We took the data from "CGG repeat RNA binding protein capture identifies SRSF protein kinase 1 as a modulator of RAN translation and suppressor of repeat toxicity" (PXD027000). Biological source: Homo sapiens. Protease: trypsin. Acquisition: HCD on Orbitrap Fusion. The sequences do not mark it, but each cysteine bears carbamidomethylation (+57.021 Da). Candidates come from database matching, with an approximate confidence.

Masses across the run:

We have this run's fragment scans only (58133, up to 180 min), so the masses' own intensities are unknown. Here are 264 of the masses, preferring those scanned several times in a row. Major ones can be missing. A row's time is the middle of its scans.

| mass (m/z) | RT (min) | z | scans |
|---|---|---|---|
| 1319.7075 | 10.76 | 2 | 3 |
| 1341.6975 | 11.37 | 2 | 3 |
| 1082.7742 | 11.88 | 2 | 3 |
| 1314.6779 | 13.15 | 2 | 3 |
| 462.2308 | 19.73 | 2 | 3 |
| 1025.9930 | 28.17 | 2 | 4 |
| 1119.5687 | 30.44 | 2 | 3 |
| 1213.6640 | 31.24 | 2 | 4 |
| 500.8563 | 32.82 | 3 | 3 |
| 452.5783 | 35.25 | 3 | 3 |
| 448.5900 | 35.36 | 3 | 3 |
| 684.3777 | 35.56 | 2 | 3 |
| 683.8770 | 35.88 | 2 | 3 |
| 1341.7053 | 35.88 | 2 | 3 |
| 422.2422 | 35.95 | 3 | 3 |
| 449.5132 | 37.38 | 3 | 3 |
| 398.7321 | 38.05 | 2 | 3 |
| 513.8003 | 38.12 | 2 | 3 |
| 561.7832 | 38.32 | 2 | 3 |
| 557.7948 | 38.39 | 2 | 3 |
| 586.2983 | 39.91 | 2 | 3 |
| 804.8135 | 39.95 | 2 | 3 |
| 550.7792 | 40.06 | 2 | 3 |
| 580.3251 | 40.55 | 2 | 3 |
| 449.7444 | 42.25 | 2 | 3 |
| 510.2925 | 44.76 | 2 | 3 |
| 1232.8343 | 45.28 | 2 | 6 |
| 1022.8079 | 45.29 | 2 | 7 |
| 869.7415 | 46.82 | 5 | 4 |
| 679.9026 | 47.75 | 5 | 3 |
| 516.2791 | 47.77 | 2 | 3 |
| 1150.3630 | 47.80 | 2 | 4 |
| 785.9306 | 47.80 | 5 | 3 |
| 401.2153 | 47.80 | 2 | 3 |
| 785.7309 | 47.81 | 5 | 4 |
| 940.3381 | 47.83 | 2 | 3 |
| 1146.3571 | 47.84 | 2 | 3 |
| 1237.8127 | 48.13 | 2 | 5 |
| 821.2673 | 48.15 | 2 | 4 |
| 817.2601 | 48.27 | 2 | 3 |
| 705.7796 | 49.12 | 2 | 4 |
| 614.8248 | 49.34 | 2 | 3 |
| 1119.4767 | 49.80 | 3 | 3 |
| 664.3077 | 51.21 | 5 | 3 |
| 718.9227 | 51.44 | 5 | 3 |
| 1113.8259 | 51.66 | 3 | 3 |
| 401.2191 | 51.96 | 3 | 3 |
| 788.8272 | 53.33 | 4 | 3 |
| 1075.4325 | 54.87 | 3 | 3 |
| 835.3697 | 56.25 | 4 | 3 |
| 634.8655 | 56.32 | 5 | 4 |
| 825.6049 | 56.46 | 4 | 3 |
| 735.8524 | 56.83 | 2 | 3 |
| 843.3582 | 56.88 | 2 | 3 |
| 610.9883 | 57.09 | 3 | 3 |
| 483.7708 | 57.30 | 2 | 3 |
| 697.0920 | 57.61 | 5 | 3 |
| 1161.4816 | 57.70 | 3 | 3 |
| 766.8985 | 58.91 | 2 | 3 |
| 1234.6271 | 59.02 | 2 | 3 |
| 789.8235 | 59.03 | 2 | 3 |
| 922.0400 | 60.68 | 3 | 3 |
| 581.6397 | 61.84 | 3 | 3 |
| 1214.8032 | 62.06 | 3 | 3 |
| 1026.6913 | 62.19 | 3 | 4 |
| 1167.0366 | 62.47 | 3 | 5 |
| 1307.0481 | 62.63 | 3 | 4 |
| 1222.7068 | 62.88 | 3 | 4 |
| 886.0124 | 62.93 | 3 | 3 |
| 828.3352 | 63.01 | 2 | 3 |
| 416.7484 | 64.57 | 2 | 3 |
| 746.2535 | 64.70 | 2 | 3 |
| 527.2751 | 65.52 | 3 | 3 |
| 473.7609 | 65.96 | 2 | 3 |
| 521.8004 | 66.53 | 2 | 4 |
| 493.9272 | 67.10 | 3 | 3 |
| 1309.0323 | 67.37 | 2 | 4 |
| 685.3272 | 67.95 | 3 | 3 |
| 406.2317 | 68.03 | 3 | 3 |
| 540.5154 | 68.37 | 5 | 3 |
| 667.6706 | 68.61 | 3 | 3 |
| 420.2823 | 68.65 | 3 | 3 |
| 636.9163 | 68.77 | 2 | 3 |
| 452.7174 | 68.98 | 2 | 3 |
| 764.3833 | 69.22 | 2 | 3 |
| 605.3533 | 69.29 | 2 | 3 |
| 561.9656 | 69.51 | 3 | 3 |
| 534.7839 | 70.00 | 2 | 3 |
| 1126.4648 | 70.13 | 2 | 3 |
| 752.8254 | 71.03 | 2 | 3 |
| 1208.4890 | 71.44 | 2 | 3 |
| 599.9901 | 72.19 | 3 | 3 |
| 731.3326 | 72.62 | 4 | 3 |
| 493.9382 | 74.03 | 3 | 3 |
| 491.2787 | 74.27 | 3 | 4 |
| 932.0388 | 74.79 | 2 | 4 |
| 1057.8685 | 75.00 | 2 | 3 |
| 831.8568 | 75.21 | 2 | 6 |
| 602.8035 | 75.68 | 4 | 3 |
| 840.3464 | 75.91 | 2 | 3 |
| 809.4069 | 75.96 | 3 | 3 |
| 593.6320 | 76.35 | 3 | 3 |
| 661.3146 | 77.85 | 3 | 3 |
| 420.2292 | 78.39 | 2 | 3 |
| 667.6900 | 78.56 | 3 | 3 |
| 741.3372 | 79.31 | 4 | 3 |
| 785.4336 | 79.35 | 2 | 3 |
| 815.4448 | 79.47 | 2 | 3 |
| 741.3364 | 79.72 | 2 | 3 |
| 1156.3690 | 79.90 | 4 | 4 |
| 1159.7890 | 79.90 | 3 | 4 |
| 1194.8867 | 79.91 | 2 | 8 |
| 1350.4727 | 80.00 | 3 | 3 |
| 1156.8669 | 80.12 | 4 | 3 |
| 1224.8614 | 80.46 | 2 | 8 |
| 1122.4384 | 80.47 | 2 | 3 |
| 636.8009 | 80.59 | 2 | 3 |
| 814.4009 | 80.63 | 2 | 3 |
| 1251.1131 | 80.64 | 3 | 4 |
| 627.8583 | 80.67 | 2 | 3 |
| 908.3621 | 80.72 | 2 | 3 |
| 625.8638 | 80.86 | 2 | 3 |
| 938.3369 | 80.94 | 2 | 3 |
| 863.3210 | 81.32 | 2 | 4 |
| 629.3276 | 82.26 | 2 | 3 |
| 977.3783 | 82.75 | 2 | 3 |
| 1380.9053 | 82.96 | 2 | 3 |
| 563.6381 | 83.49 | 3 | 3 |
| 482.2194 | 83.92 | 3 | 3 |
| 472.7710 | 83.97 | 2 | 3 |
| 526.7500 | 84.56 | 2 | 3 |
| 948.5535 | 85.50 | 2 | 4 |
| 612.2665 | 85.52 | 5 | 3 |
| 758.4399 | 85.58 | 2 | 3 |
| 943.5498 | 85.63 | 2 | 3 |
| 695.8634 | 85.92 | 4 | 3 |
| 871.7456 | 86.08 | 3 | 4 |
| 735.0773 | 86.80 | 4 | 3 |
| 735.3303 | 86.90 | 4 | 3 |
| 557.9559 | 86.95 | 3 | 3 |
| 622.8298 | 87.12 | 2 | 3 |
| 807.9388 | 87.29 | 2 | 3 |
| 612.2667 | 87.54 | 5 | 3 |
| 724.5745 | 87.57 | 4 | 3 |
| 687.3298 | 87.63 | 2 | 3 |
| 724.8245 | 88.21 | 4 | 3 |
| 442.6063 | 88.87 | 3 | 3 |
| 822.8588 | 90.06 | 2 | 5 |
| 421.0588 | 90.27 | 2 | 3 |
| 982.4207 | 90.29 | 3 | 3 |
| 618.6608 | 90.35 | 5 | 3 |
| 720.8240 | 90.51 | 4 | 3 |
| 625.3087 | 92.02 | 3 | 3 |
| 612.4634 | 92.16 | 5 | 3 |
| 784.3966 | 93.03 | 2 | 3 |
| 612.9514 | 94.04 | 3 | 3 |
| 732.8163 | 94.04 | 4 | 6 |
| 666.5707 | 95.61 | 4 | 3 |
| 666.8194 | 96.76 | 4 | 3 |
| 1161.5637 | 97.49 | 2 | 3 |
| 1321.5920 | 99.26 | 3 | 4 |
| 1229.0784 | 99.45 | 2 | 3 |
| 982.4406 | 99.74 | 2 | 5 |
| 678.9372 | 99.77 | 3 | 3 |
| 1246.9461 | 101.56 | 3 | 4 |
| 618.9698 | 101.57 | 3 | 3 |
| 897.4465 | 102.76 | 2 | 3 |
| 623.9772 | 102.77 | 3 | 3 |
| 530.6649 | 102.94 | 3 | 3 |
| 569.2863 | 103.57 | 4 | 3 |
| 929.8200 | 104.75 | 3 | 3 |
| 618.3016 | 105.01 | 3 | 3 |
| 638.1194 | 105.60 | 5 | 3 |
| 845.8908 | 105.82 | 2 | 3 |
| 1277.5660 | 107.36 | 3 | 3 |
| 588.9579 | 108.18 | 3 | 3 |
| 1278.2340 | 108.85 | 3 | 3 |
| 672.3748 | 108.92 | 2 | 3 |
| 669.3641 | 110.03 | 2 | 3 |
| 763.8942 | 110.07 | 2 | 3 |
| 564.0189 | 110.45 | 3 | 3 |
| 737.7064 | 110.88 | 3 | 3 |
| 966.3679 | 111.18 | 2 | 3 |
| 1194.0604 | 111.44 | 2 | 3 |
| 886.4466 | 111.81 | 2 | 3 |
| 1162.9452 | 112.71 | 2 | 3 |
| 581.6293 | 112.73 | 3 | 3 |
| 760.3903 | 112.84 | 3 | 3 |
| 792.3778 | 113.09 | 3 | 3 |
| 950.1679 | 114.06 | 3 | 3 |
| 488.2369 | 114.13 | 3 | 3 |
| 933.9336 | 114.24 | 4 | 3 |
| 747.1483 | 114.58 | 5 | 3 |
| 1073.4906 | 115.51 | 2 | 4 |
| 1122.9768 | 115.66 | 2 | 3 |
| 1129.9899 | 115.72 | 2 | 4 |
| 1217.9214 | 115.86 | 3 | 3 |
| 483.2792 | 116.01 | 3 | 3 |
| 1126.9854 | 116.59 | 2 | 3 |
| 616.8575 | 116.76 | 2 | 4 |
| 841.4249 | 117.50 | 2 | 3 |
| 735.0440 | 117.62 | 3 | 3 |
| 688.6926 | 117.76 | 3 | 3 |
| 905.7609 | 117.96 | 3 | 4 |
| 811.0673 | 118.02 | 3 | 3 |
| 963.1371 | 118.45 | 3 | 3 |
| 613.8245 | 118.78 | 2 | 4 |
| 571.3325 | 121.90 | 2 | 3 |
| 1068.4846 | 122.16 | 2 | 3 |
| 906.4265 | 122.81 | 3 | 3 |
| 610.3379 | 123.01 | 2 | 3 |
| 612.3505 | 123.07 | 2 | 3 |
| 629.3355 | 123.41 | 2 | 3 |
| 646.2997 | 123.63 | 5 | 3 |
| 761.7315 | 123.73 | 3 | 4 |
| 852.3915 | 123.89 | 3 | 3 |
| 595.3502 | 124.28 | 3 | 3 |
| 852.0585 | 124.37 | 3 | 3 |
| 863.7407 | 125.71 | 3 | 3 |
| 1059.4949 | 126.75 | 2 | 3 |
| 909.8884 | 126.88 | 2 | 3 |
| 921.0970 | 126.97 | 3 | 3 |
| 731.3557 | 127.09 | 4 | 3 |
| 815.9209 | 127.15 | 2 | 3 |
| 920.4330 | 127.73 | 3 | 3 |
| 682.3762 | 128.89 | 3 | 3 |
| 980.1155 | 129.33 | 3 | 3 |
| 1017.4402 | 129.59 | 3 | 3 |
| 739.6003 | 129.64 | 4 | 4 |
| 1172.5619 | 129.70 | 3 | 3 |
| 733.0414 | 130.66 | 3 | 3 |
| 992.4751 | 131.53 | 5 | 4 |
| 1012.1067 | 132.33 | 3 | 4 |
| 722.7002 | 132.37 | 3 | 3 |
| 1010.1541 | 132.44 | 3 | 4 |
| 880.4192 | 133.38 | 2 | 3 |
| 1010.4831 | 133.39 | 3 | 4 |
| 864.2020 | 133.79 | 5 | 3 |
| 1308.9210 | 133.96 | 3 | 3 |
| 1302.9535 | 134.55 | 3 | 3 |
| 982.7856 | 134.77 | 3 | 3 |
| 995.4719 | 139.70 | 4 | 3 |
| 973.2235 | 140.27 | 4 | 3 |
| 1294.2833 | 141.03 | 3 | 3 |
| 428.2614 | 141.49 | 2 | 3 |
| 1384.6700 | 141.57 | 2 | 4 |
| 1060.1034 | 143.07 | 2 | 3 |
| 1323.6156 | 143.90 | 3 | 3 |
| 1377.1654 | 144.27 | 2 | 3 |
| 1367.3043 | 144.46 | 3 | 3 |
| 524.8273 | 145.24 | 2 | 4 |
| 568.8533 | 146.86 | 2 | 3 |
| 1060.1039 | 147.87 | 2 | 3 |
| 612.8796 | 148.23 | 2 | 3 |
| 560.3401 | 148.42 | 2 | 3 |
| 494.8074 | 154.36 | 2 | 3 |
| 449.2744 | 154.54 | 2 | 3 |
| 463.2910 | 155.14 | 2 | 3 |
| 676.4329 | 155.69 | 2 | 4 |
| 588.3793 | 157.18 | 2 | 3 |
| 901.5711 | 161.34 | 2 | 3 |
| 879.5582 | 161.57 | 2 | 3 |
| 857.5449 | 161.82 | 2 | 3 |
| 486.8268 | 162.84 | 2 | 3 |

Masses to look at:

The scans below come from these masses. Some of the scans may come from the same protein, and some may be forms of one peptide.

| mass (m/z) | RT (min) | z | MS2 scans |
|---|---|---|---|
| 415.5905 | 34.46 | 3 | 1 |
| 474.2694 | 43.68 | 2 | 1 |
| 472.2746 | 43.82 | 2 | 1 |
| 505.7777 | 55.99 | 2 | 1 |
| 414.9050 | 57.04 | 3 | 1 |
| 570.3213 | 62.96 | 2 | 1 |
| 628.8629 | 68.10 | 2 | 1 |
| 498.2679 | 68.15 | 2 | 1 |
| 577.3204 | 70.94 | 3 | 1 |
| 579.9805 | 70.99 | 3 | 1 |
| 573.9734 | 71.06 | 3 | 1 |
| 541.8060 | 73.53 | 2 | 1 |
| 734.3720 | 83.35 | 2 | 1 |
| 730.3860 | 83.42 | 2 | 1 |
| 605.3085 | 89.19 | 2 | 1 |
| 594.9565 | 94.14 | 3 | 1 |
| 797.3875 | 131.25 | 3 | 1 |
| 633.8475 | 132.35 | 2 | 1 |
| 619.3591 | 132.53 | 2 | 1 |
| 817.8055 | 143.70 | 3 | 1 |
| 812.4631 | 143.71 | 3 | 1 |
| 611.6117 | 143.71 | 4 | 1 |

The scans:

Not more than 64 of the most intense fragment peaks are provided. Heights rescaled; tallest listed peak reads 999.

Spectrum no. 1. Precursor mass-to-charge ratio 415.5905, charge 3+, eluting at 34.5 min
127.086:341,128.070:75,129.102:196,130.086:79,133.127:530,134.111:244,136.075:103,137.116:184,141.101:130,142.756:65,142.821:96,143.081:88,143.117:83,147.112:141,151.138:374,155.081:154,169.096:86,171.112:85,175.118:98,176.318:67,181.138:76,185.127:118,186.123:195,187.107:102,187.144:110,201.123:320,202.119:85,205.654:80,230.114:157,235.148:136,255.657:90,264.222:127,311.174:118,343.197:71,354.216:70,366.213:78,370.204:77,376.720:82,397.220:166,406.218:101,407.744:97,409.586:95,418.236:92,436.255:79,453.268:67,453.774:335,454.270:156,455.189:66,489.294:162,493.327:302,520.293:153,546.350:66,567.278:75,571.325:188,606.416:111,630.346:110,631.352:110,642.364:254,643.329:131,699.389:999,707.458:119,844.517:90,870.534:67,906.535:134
Candidate sequences:
  GPNK[+4.0251]HTLTQIK[+4.0251]	99%
Peaks accounted for:
- 127.086: a2
- 133.127: y1-H2O
- 134.111: y1-NH3
- 151.138: y1
- 155.081: b2
- 201.123: b4(2+)
- 264.222: y2
- 311.174: b6-H2O(2+)
- 343.197: internal LTQ
- 376.720: b7(2+)
- 409.586: precursor-H2O(3+)
- 418.236: b8-H2O(2+)
- 493.327: y4
- 520.293: b5-H2O
- 606.416: y5
- 707.458: y6
- 844.517: y7

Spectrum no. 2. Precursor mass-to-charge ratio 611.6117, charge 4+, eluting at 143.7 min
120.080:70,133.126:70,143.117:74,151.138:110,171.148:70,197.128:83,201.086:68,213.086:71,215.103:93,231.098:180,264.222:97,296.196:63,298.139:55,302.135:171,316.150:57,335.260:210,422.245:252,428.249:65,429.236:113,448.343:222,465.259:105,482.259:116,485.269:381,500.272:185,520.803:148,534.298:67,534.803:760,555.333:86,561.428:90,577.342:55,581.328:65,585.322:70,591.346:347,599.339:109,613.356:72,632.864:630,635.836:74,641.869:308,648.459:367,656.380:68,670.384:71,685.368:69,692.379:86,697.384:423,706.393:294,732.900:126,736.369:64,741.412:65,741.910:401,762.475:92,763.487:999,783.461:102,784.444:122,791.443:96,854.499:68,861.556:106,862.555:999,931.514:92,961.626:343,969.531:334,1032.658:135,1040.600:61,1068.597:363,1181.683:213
Candidate sequences:
  TK[+4.0251]VHAELADVLTEAVVDSILAIK[+4.0251]	99%
Peaks accounted for:
- 133.126: y1-H2O
- 151.138: y1
- 201.086: internal AE
- 213.086: internal TE-H2O
- 215.103: internal DV
- 231.098: internal TE
- 264.222: y2
- 298.139: internal DSI-H2O
- 302.135: internal TEA
- 316.150: internal DSI
- 335.260: y3
- 428.249: b12(3+)
- 429.236: internal DVLT
- 448.343: y4
- 485.269: b9(2+)
- 534.803: b10(2+)
- 561.428: y5
- 591.346: b11(2+)
- 632.864: b12-H2O(2+)
- 641.869: b12(2+)
- 648.459: y6
- 670.384: b6
- 697.384: b13-H2O(2+)
- 706.393: b13(2+)
- 732.900: b14-H2O(2+)
- 741.910: b14(2+)
- 763.487: y7
- 783.461: b7
- 791.443: b15(2+)
- 854.499: b8
- 862.555: y8
- 961.626: y9
- 969.531: b9
- 1032.658: y10
- 1040.600: a10
- 1068.597: b10
- 1181.683: b11

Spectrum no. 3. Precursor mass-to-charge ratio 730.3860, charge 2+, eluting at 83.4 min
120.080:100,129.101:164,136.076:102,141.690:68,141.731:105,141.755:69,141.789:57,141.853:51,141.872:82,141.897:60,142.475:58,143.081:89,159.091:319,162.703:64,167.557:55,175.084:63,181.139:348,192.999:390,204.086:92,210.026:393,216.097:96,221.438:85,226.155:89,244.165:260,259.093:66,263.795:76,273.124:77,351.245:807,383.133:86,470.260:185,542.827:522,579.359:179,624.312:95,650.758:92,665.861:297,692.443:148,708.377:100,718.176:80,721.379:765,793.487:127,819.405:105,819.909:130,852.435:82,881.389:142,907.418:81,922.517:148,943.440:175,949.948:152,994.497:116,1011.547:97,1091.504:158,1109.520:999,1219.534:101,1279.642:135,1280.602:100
Candidate sequences:
  EMDR[+6.0201]ETLIDVAR[+6.0201]	99%
Peaks accounted for:
- 181.139: y1
- 351.245: y3
- 542.827: y9(2+)
- 579.359: y5
- 665.861: y11(2+)
- 692.443: y6
- 721.379: precursor-H2O(2+)
- 793.487: y7
- 922.517: y8
- 994.497: b8
- 1091.504: b9-H2O
- 1109.520: b9
- 1279.642: b11

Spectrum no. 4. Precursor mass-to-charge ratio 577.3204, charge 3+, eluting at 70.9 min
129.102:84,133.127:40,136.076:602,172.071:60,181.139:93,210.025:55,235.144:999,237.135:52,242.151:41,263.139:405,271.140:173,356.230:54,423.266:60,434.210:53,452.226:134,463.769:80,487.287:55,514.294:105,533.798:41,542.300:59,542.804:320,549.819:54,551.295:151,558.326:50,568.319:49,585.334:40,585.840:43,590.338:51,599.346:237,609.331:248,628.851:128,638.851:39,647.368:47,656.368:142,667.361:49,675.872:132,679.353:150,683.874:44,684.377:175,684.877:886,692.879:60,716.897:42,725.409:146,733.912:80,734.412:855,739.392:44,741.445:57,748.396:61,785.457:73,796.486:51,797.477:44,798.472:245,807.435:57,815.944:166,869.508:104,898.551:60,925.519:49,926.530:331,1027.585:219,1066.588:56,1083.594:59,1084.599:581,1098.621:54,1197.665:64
Candidate sequences:
  VYVGNLGTGAGK[+4.0251]GELER[+6.0201]	99%
Peaks accounted for:
- 136.076: imm Y
- 172.071: internal GN
- 181.139: y1
- 235.144: a2
- 263.139: b2
- 271.140: internal VGN
- 423.266: y3
- 463.769: y9(2+)
- 514.294: y10(2+)
- 533.798: y11-H2O(2+)
- 542.804: y11(2+)
- 590.338: y12-H2O(2+)
- 599.346: y12(2+)
- 609.331: y5
- 647.368: y13-H2O(2+)
- 656.368: y13(2+)
- 675.872: y14-H2O(2+)
- 684.877: y14(2+)
- 725.409: y15-H2O(2+)
- 734.412: y15(2+)
- 741.445: y6
- 798.472: y7
- 807.435: y16-NH3(2+)
- 815.944: y16(2+)
- 869.508: y8
- 926.530: y9
- 1027.585: y10
- 1066.588: y11-H2O
- 1084.599: y11

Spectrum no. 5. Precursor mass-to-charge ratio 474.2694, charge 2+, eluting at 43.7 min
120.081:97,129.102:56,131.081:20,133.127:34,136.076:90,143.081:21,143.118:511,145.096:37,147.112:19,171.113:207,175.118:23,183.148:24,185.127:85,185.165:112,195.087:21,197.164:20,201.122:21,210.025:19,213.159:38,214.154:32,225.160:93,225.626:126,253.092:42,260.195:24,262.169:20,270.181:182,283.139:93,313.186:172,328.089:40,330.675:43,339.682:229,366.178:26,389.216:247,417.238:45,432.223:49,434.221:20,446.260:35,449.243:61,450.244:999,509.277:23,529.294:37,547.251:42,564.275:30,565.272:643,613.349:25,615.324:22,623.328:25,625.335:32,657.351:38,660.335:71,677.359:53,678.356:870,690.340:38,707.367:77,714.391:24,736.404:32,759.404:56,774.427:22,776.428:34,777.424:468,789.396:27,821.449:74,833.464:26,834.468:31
Candidate sequences:
  GLVLDHGAR[+10.0083]	99%
Peaks accounted for:
- 143.118: a2
- 171.113: b2
- 185.127: y1
- 185.165: internal LV-CO
- 195.087: internal HG
- 213.159: internal LV
- 225.626: y4(2+)
- 253.092: internal DH
- 270.181: b3
- 283.139: y5(2+)
- 313.186: y3
- 330.675: y6-H2O(2+)
- 339.682: y6(2+)
- 366.178: internal LDH
- 389.216: y7(2+)
- 450.244: y4
- 565.272: y5
- 678.356: y6
- 777.424: y7

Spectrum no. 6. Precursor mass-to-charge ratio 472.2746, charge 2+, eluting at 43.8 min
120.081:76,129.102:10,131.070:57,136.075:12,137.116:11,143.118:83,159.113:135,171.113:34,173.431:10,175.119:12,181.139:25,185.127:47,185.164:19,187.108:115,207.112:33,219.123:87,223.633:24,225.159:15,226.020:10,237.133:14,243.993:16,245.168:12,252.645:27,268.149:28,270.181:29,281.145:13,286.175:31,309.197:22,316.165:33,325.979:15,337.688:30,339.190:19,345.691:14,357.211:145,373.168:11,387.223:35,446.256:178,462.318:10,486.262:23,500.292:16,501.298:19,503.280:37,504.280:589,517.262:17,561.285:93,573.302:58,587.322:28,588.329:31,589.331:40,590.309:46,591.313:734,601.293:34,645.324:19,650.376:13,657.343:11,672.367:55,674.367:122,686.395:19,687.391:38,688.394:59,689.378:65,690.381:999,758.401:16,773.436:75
Compared with scan 5, the neutral mass is about 3.99 Da lighter. The peaks in common include scan 5's b2 and b3. Moved by the same mass, divided by the ion's charge: scan 5's y1 to 181.139, y3 to 309.197, y4 to 446.256, y4(2+) to 223.633, y5 to 561.285.
Candidate sequences:
  GLVLDHGAR[+6.0201]	99%
Peaks accounted for:
- 143.118: a2
- 171.113: b2
- 181.139: y1
- 223.633: y4(2+)
- 270.181: b3
- 281.145: y5(2+)
- 309.197: y3
- 337.688: y6(2+)
- 387.223: y7(2+)
- 446.256: y4
- 561.285: y5
- 657.343: y6-NH3
- 674.367: y6
- 773.436: y7

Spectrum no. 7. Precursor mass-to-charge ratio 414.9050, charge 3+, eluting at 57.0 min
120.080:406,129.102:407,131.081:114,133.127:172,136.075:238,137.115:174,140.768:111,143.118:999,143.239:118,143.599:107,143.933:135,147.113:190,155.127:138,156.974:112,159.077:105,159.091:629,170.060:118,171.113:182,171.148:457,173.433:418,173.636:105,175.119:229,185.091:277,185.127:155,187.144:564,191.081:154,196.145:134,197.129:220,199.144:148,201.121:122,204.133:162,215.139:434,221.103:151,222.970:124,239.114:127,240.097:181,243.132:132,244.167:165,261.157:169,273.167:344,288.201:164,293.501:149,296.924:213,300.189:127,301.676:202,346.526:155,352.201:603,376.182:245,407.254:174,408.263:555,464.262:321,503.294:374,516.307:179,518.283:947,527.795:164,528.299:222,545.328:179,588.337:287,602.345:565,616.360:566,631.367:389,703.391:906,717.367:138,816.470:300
Candidate sequences:
  GLQQITGHGGLR[+6.0201]	99%
Peaks accounted for:
- 143.118: a2
- 171.113: b2
- 273.167: y5(2+)
- 301.676: y6(2+)
- 352.201: y7(2+)
- 408.263: y4
- 464.262: y9-NH3(2+)
- 527.795: y10-H2O(2+)
- 528.299: y5-NH3
- 545.328: y5
- 602.345: y6
- 703.391: y7
- 816.470: y8

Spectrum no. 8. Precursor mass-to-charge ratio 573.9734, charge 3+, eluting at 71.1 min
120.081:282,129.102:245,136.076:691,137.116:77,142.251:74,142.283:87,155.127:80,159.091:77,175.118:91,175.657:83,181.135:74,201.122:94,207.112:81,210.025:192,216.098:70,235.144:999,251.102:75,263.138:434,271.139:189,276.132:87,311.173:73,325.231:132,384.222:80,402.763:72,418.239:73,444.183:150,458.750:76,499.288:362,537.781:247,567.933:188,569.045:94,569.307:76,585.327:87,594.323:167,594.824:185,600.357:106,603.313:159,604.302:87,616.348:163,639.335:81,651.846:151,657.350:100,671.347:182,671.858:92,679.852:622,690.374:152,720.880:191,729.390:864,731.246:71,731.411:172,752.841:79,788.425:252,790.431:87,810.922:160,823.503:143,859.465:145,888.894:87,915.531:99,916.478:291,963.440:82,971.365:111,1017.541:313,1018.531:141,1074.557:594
Against scan 4, the neutral mass is about 10.04 Da lighter. Shared peaks include scan 4's b2. Shifted by that mass, divided by the ion's charge: scan 4's y6 to 731.411, y7 to 788.425, y8 to 859.465, y9 to 916.478, y9(2+) to 458.750.
Candidate sequences:
  VYVGNLGTGAGKGELER	99%
Peaks accounted for:
- 136.076: imm Y
- 175.118: y1
- 216.098: internal GTG
- 235.144: a2
- 263.138: b2
- 271.139: internal VGN
- 384.222: internal VGNL
- 458.750: y9(2+)
- 537.781: y11(2+)
- 585.327: y12-H2O(2+)
- 594.323: y12(2+)
- 594.824: y12(2+) isotope
- 603.313: y5
- 671.347: y14-NH3(2+)
- 679.852: y14(2+)
- 720.880: y15-NH3(2+)
- 729.390: y15(2+)
- 731.411: y6
- 788.425: y7
- 810.922: y16(2+)
- 859.465: y8
- 916.478: y9
- 1017.541: y10
- 1074.557: y11

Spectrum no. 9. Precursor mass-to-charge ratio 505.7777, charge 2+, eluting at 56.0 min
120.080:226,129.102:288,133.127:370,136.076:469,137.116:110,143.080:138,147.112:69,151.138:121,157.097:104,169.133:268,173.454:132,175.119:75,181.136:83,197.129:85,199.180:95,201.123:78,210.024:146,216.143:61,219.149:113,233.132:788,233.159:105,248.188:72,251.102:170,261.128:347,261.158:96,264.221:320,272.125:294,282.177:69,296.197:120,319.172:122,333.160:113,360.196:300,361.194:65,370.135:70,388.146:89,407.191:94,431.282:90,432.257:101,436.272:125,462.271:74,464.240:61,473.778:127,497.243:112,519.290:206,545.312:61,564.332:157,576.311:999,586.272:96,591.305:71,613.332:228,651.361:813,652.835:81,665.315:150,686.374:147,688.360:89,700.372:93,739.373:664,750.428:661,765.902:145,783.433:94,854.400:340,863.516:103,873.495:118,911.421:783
Candidate sequences:
  M[+15.9949]LVSGAGDIK[+4.0251]	99%
Peaks accounted for:
- 133.127: y1-H2O
- 151.138: y1
- 197.129: b2-CH4SO
- 233.132: a2
- 261.128: b2
- 264.221: y2
- 296.197: b3-CH4SO
- 360.196: b3
- 432.257: y9(2+)
- 436.272: y4
- 473.778: precursor-CH4SO(2+)
- 564.332: y6
- 651.361: y7
- 750.428: y8
- 863.516: y9

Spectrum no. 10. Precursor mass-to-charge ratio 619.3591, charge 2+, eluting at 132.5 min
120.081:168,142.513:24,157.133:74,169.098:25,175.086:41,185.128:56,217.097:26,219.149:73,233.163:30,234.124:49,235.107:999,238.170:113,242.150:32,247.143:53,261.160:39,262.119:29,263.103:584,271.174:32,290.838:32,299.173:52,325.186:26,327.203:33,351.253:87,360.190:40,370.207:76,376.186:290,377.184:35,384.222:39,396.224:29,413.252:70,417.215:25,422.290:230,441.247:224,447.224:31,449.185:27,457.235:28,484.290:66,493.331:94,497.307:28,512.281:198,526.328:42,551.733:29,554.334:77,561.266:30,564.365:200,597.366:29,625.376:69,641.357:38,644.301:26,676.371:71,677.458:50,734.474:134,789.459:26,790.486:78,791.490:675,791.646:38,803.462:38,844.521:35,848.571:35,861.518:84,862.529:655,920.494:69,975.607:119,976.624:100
Candidate sequences:
  DFLAGGIAAAISK[+4.0251]	99%
Peaks accounted for:
- 120.081: imm F
- 157.133: internal LA-CO
- 185.128: internal LA
- 233.163: internal FL-CO
- 235.107: a2
- 238.170: y2
- 242.150: internal LAG
- 261.160: internal FL
- 263.103: b2
- 299.173: internal LAGG
- 327.203: internal IAAA
- 351.253: y3
- 376.186: b3
- 422.290: y4
- 447.224: b4
- 493.331: y5
- 561.266: b6
- 564.365: y6
- 677.458: y7
- 734.474: y8
- 791.490: y9
- 844.521: y10-H2O
- 862.529: y10
- 975.607: y11

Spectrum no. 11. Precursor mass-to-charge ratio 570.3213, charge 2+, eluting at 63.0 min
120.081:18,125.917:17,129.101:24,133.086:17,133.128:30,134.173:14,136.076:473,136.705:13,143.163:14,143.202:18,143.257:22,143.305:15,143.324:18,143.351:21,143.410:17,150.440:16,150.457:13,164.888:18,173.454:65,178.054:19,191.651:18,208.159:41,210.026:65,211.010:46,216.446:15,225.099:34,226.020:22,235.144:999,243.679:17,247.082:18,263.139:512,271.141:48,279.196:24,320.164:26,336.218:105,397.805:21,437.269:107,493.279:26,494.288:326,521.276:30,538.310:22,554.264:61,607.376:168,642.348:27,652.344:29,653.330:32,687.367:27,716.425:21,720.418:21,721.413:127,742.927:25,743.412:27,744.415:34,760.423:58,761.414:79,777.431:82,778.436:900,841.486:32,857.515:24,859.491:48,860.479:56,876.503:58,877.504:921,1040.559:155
Against scan 8, the neutral mass is about 580.27 Da lighter. Shared peaks include that scan's b2. Shifted by that mass: scan 8's y7 to 208.159 (y2 here), y8 to 279.196 (y3 here), y10 to 437.269 (y5 here), y11 to 494.288 (y6 here).
Candidate sequences:
  VYVGNLGTGAGK[+4.0251]	99%
Peaks accounted for:
- 133.128: y1-H2O
- 136.076: imm Y
- 208.159: y2
- 235.144: a2
- 263.139: b2
- 271.141: internal VGN
- 279.196: y3
- 336.218: y4
- 437.269: y5
- 494.288: y6
- 607.376: y7
- 721.413: y8
- 760.423: y9-H2O
- 761.414: y9-NH3
- 778.436: y9
- 859.491: y10-H2O
- 860.479: y10-NH3
- 877.504: y10
- 1040.559: y11

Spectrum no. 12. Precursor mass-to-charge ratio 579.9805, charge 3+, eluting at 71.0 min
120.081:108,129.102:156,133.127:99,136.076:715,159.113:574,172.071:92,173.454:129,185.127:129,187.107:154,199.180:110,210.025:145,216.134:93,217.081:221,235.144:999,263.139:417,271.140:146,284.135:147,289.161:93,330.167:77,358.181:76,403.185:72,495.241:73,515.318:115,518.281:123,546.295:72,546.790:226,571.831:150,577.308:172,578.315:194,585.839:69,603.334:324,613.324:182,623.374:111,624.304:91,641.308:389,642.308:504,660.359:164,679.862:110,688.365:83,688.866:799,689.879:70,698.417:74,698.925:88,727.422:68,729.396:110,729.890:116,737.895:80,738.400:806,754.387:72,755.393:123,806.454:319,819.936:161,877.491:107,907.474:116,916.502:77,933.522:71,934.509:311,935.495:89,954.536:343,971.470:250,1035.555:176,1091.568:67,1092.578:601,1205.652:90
Compared with scan 8, this peptide measures about 18.02 Da heavier. Shared peaks include that scan's b2. Moved by the same mass: that scan's y7 to 806.454, y8 to 877.491, y9 to 934.509, y10 to 1035.555, y11 to 1092.578.
Candidate sequences:
  VYVGNLGTGAGK[+8.0142]GELER[+10.0083]	99%
Peaks accounted for:
- 136.076: imm Y
- 172.071: internal GN
- 185.127: y1
- 235.144: a2
- 263.139: b2
- 271.140: internal VGN
- 518.281: y10(2+)
- 546.790: y11(2+)
- 603.334: y12(2+)
- 613.324: y5
- 660.359: y13(2+)
- 679.862: y14-H2O(2+)
- 688.866: y14(2+)
- 729.396: y15-H2O(2+)
- 729.890: y15-NH3(2+)
- 738.400: y15(2+)
- 806.454: y7
- 819.936: y16(2+)
- 877.491: y8
- 916.502: y9-H2O
- 934.509: y9
- 1035.555: y10
- 1092.578: y11
- 1205.652: y12

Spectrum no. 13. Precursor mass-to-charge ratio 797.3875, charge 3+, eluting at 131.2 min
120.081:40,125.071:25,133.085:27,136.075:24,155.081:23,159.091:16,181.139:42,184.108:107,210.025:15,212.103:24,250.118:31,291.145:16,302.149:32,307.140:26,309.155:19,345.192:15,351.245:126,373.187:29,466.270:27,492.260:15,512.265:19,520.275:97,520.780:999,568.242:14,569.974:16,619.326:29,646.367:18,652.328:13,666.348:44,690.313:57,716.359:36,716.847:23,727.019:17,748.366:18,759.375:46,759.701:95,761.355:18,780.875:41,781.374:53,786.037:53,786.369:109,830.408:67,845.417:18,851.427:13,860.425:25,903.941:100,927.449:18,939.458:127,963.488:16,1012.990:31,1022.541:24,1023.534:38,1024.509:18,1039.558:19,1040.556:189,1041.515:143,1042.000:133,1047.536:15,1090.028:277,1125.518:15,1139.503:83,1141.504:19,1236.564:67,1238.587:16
Candidate sequences:
  NPPGFAFVEFEDPR[+6.0201]DAEDAVR[+6.0201]	99%
Peaks accounted for:
- 120.081: imm F
- 155.081: internal PG
- 181.139: y1
- 184.108: a2
- 212.103: b2
- 291.145: b3-H2O
- 302.149: internal PGF
- 309.155: b3
- 351.245: y3
- 373.187: internal PGFA
- 466.270: y4
- 512.265: y9-NH3(2+)
- 520.780: y9(2+)
- 619.326: internal PGFAFV
- 666.348: y6
- 690.313: internal PR[+6.0201]DAED
- 716.359: y12(2+)
- 727.019: y19(3+)
- 759.375: y20(3+)
- 780.875: y13(2+)
- 781.374: y7
- 903.941: y15(2+)
- 939.458: y16(2+)
- 1012.990: y17(2+)
- 1022.541: y9-H2O
- 1023.534: y9-NH3
- 1040.556: y9
- 1041.515: y18(2+)
- 1090.028: y19(2+)

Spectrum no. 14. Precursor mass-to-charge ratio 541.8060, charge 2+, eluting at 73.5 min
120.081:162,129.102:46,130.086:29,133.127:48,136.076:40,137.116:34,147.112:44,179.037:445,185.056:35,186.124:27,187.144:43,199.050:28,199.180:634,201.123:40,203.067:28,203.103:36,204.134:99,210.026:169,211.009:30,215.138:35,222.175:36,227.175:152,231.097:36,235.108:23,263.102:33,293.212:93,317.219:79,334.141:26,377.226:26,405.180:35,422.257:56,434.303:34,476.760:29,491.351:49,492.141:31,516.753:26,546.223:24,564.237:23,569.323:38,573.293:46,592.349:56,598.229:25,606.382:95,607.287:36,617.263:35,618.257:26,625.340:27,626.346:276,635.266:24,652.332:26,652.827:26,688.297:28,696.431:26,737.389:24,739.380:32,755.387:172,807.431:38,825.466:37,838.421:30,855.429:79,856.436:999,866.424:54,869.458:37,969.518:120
Candidate sequences:
  IITEGFEAAK[+4.0251]	99%
Peaks accounted for:
- 120.081: imm F
- 133.127: y1-H2O
- 187.144: internal IT-CO
- 199.180: a2
- 203.103: internal TE-CO
- 215.138: internal IT
- 222.175: y2
- 227.175: b2
- 231.097: internal TE
- 293.212: y3
- 334.141: internal EGF
- 405.180: internal GFEA
- 422.257: y4
- 569.323: y5
- 626.346: y6
- 755.387: y7
- 838.421: y8-H2O
- 856.436: y8
- 969.518: y9

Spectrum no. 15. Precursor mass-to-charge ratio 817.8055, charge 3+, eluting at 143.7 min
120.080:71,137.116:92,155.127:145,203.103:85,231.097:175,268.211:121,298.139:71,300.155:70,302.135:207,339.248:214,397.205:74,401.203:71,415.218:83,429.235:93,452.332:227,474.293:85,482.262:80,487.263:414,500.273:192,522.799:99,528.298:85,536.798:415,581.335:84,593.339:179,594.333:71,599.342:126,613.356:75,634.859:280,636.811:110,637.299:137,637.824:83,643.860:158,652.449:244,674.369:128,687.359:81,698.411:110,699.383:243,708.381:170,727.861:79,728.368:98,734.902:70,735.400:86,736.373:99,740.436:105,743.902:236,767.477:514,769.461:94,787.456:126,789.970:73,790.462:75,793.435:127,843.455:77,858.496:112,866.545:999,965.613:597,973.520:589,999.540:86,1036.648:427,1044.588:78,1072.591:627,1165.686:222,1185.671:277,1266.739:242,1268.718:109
Candidate sequences:
  TK[+8.0142]VHAELADVLTEAVVDSILAIK[+8.0142]	99%
Peaks accounted for:
- 137.116: y1-H2O
- 155.127: y1
- 203.103: internal TE-CO
- 231.097: internal TE
- 268.211: y2
- 300.155: internal LAD
- 302.135: internal TEA
- 339.248: y3
- 401.203: internal TEAV
- 415.218: internal LTEA
- 429.235: internal DVLT
- 452.332: y4
- 474.293: b4
- 487.263: b9(2+)
- 528.298: b5-NH3
- 536.798: b10(2+)
- 593.339: b11(2+)
- 634.859: b12-H2O(2+)
- 643.860: b12(2+)
- 652.449: y6
- 674.369: b6
- 699.383: b13-H2O(2+)
- 708.381: b13(2+)
- 734.902: b14-H2O(2+)
- 735.400: b14-H2O(2+) isotope
- 743.902: b14(2+)
- 767.477: y7
- 787.456: b7
- 793.435: b15(2+)
- 858.496: b8
- 866.545: y8
- 965.613: y9
- 973.520: b9
- 1036.648: y10
- 1044.588: a10
- 1072.591: b10
- 1165.686: y11
- 1185.671: b11
- 1266.739: y12
- 1268.718: b12-H2O

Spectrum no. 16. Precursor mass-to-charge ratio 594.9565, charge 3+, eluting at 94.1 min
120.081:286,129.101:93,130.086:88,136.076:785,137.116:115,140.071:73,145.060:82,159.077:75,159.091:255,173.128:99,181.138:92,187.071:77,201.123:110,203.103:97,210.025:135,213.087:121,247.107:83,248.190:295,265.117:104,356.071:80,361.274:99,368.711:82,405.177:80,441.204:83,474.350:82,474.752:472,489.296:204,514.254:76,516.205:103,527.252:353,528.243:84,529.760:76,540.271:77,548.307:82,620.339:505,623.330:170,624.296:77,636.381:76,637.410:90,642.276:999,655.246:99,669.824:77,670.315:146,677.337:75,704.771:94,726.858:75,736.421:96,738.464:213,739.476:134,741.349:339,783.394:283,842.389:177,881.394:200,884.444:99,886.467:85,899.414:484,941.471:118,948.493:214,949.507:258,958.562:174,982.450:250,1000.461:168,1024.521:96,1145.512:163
Candidate sequences:
  K[+4.0251]GADIMYTGTVDCWR[+6.0201]	99%
Peaks accounted for:
- 136.076: imm Y
- 159.077: internal TG
- 159.091: imm W
- 173.128: internal TV-CO
- 181.138: y1
- 187.071: internal AD
- 201.123: internal TV
- 247.107: internal YT-H2O
- 265.117: internal YT
- 441.204: y7-H2O(2+)
- 489.296: b5
- 527.252: y3
- 620.339: b6
- 642.276: y4
- 741.349: y5
- 783.394: b7
- 842.389: y6
- 881.394: y7-H2O
- 884.444: b8
- 899.414: y7
- 941.471: b9
- 982.450: y8-H2O
- 1000.461: y8
- 1024.521: b10-H2O
- 1145.512: y9-H2O

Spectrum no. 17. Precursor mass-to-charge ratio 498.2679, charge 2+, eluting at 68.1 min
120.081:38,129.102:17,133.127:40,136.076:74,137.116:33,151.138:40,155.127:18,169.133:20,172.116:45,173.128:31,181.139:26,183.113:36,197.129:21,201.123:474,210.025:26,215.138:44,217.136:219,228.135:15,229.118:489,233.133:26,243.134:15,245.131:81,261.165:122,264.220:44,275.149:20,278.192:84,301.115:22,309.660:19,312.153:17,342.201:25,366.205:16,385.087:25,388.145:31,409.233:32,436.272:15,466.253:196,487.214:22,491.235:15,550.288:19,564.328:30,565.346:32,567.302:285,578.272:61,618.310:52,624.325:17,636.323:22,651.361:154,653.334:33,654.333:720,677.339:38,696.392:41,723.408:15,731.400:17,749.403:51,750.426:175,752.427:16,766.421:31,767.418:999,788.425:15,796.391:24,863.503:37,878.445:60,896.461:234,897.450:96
Candidate sequences:
  VELSTGMPR[+6.0201]	99%
Peaks accounted for:
- 181.139: y1
- 201.123: a2
- 215.138: internal EL-CO
- 229.118: b2
- 243.134: internal EL
- 261.165: y2-NH3
- 275.149: y5-H2O(2+)
- 278.192: y2
- 342.201: b3
- 409.233: y3
- 466.253: y4
- 567.302: y5
- 636.323: y6-H2O
- 654.333: y6
- 749.403: y7-H2O
- 767.418: y7
- 878.445: y8-H2O
- 896.461: y8

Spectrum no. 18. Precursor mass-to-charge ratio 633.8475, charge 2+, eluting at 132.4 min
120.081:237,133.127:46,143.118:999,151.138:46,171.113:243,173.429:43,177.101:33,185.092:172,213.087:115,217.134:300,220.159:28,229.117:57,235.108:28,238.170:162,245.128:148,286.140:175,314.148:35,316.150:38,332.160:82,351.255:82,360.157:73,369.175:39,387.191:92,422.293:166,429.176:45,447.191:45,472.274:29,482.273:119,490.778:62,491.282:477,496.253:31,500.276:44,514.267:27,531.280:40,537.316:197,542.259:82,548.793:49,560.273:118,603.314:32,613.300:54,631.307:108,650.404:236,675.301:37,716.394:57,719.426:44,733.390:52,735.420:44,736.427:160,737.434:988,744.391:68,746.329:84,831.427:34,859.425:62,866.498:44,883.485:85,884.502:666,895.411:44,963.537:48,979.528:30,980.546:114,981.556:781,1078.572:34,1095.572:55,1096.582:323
Candidate sequences:
  GIDPFSLDALSK[+4.0251]	99%
Peaks accounted for:
- 120.081: imm F
- 133.127: y1-H2O
- 143.118: a2
- 151.138: y1
- 171.113: b2
- 185.092: internal DP-CO
- 213.087: internal DP
- 217.134: internal PF-CO
- 220.159: y2-H2O
- 229.117: internal ID
- 235.108: internal FS
- 238.170: y2
- 245.128: internal PF
- 286.140: b3
- 314.148: internal PFS-H2O
- 316.150: internal SLD
- 332.160: internal PFS
- 351.255: y3
- 360.157: internal DPF
- 387.191: internal SLDA
- 422.293: y4
- 447.191: internal DPFS
- 482.273: y9-H2O(2+)
- 491.282: y9(2+)
- 537.316: y5
- 548.793: y10(2+)
- 560.273: internal PFSLD
- 631.307: internal PFSLDA
- 650.404: y6
- 719.426: y7-H2O
- 737.434: y7
- 866.498: y8-H2O
- 884.502: y8
- 963.537: y9-H2O
- 981.556: y9
- 1078.572: y10-H2O
- 1096.582: y10

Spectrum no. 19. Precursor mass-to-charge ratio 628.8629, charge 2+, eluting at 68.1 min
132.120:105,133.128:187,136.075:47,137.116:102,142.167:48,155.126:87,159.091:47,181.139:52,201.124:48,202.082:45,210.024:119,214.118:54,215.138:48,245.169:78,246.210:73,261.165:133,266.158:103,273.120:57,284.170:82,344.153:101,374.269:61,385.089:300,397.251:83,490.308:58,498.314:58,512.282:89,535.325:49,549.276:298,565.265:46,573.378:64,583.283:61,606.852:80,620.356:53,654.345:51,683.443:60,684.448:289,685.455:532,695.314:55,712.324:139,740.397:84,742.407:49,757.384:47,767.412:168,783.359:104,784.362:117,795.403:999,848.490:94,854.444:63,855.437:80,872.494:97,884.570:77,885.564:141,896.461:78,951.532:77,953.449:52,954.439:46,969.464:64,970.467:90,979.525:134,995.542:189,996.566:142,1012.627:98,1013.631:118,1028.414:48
Relative to scan 17, this peptide measures about 261.19 Da heavier. Recurring here: that scan's y1, y6, y7 and y8. Shifted by that mass: that scan's b2 to 490.308 (b4 here).
Candidate sequences:
  VR[+6.0201]VELSTGMPR[+6.0201]	90%
Peaks accounted for:
- 181.139: y1
- 245.169: b2-NH3
- 261.165: y2-NH3
- 490.308: b4
- 620.356: precursor-NH3(2+)
- 654.345: y6
- 767.412: y7
- 848.490: b8
- 896.461: y8
- 979.525: b9
- 995.542: y9

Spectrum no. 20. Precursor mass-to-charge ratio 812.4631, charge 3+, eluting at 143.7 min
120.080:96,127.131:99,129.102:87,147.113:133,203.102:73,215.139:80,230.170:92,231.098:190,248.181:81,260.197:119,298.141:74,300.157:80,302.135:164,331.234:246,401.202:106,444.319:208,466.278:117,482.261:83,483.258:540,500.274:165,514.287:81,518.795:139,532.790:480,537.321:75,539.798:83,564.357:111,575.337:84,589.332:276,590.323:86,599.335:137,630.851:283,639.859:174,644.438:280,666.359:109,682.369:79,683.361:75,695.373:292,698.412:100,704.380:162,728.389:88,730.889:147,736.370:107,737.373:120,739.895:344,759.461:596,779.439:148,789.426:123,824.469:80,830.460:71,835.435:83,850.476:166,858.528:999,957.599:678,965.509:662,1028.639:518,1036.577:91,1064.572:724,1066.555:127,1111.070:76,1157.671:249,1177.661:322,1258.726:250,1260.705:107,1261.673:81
Candidate sequences:
  TKVHAELADVLTEAVVDSILAIK	99%
Peaks accounted for:
- 129.102: y1-H2O
- 147.113: y1
- 203.102: internal TE-CO
- 215.139: internal LT
- 231.098: internal TE
- 260.197: y2
- 300.157: internal LAD
- 302.135: internal TEA
- 331.234: y3
- 401.202: internal TEAV
- 444.319: y4
- 466.278: b4
- 483.258: b9(2+)
- 532.790: b10(2+)
- 537.321: b5
- 589.332: b11(2+)
- 630.851: b12-H2O(2+)
- 639.859: b12(2+)
- 644.438: y6
- 666.359: b6
- 695.373: b13-H2O(2+)
- 704.380: b13(2+)
- 730.889: b14-H2O(2+)
- 739.895: b14(2+)
- 759.461: y7
- 779.439: b7
- 789.426: b15(2+)
- 830.460: b16-NH3(2+)
- 850.476: b8
- 858.528: y8
- 957.599: y9
- 965.509: b9
- 1028.639: y10
- 1036.577: a10
- 1064.572: b10
- 1157.671: y11
- 1177.661: b11
- 1258.726: y12
- 1260.705: b12-H2O
- 1261.673: b12-NH3

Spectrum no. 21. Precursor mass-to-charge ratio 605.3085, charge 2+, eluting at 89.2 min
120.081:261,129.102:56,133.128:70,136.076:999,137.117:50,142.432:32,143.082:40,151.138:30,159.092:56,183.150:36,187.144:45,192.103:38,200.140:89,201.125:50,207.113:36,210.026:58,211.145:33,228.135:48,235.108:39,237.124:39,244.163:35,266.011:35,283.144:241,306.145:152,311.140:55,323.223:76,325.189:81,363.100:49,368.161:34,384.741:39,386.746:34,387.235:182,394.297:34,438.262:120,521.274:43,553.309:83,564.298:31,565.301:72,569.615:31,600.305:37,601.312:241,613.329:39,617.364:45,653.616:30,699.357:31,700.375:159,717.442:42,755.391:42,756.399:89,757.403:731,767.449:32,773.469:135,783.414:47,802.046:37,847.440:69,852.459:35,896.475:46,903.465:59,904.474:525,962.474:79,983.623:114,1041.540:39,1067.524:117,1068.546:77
Candidate sequences:
  AAYFGVYDTAK[+4.0251]	99%
Peaks accounted for:
- 120.081: imm F
- 133.128: y1-H2O
- 136.076: imm Y
- 143.082: b2
- 151.138: y1
- 207.113: internal AY-CO
- 235.108: internal AY
- 283.144: internal YF-CO
- 306.145: b3
- 311.140: internal YF
- 323.223: y3
- 368.161: internal YFG
- 601.312: y5
- 700.375: y6
- 757.403: y7
- 904.474: y8
- 1067.524: y9

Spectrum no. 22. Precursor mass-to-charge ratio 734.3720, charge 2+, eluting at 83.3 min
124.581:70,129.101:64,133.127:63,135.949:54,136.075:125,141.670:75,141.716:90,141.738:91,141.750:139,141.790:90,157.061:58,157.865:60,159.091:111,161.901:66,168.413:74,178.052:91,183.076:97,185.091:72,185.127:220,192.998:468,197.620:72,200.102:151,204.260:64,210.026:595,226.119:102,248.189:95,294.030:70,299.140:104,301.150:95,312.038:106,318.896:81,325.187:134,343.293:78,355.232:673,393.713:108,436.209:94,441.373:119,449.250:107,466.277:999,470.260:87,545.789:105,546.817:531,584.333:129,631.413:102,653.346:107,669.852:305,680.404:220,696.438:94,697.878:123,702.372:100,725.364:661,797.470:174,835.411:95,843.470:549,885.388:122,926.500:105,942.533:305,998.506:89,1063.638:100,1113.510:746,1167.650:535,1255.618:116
Candidate sequences:
  EMDR[+10.0083]ETLIDVAR[+10.0083]	99%
Peaks accounted for:
- 185.127: y1
- 355.232: y3
- 470.260: y4
- 546.817: y9(2+)
- 669.852: y11(2+)
- 696.438: y6
- 725.364: precursor-H2O(2+)
- 797.470: y7
- 885.388: b7
- 926.500: y8
- 1113.510: b9

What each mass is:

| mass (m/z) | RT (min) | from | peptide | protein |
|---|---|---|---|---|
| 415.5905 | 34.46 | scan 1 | GPNK[+4.0251]HTLTQIK[+4.0251] | CCT6A |
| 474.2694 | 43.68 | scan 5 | GLVLDHGAR[+10.0083] | CCT6A (or a close relative) |
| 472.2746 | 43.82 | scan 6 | GLVLDHGAR[+6.0201] | CCT6A (or a close relative) |
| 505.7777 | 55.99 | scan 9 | M[+15.9949]LVSGAGDIK[+4.0251] | CCT6A (or a close relative) |
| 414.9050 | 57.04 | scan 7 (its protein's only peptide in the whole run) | GLQQITGHGGLR[+6.0201] | NDUFA12 (rests on one peptide) |
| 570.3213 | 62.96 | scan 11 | VYVGNLGTGAGK[+4.0251] | SRSF7 |
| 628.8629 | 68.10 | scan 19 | VR[+6.0201]VELSTGMPR[+6.0201] | SRSF7 |
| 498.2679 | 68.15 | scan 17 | VELSTGMPR[+6.0201] | SRSF7 |
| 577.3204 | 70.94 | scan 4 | VYVGNLGTGAGK[+4.0251]GELER[+6.0201] | SRSF7 |
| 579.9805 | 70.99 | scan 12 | VYVGNLGTGAGK[+8.0142]GELER[+10.0083] | SRSF7 |
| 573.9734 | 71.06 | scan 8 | VYVGNLGTGAGKGELER | SRSF7 |
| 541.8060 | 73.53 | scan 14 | IITEGFEAAK[+4.0251] | CCT6A |
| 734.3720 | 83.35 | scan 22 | EMDR[+10.0083]ETLIDVAR[+10.0083] | CCT6A |
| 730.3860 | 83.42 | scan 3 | EMDR[+6.0201]ETLIDVAR[+6.0201] | CCT6A |
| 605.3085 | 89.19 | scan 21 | AAYFGVYDTAK[+4.0251] | SLC25A6 (or a close relative) |
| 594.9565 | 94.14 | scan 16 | K[+4.0251]GADIMYTGTVDCWR[+6.0201] | SLC25A6 (or a close relative) |
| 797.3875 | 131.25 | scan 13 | NPPGFAFVEFEDPR[+6.0201]DAEDAVR[+6.0201] | SRSF7 |
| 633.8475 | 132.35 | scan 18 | GIDPFSLDALSK[+4.0251] | CCT6A |
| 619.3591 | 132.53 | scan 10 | DFLAGGIAAAISK[+4.0251] | SLC25A6 |
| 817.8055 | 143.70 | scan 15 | TK[+8.0142]VHAELADVLTEAVVDSILAIK[+8.0142] | CCT6A |
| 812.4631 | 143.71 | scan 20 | TKVHAELADVLTEAVVDSILAIK | CCT6A |
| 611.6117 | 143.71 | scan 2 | TK[+4.0251]VHAELADVLTEAVVDSILAIK[+4.0251] | CCT6A |

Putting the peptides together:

- Scans 1, 2, 3, 5, 6, 9, 14, 15, 18, 20 and 22: 7 peptides of T-complex protein 1 subunit zeta (CCT6A, P40227). These scans cover residues 46-55, 118-127, 142-153, 158-180, 209-217, 296-307 and 378-388 of its 531 residues. 2 of the peptides could also come from a close relative.
- Scans 4, 8, 11, 12, 13, 17 and 19: 5 peptides of Serine/arginine-rich splicing factor 7 (SRSF7, Q16629). These scans cover residues 13-29, 45-65 and 77-87 of its 238 residues.
- Scans 10, 16 and 21: 3 peptides of ADP/ATP translocase 3 (SLC25A6, P12236). These scans cover residues 11-23, 189-199 and 245-259 of its 298 residues. 2 of the peptides could also come from a close relative.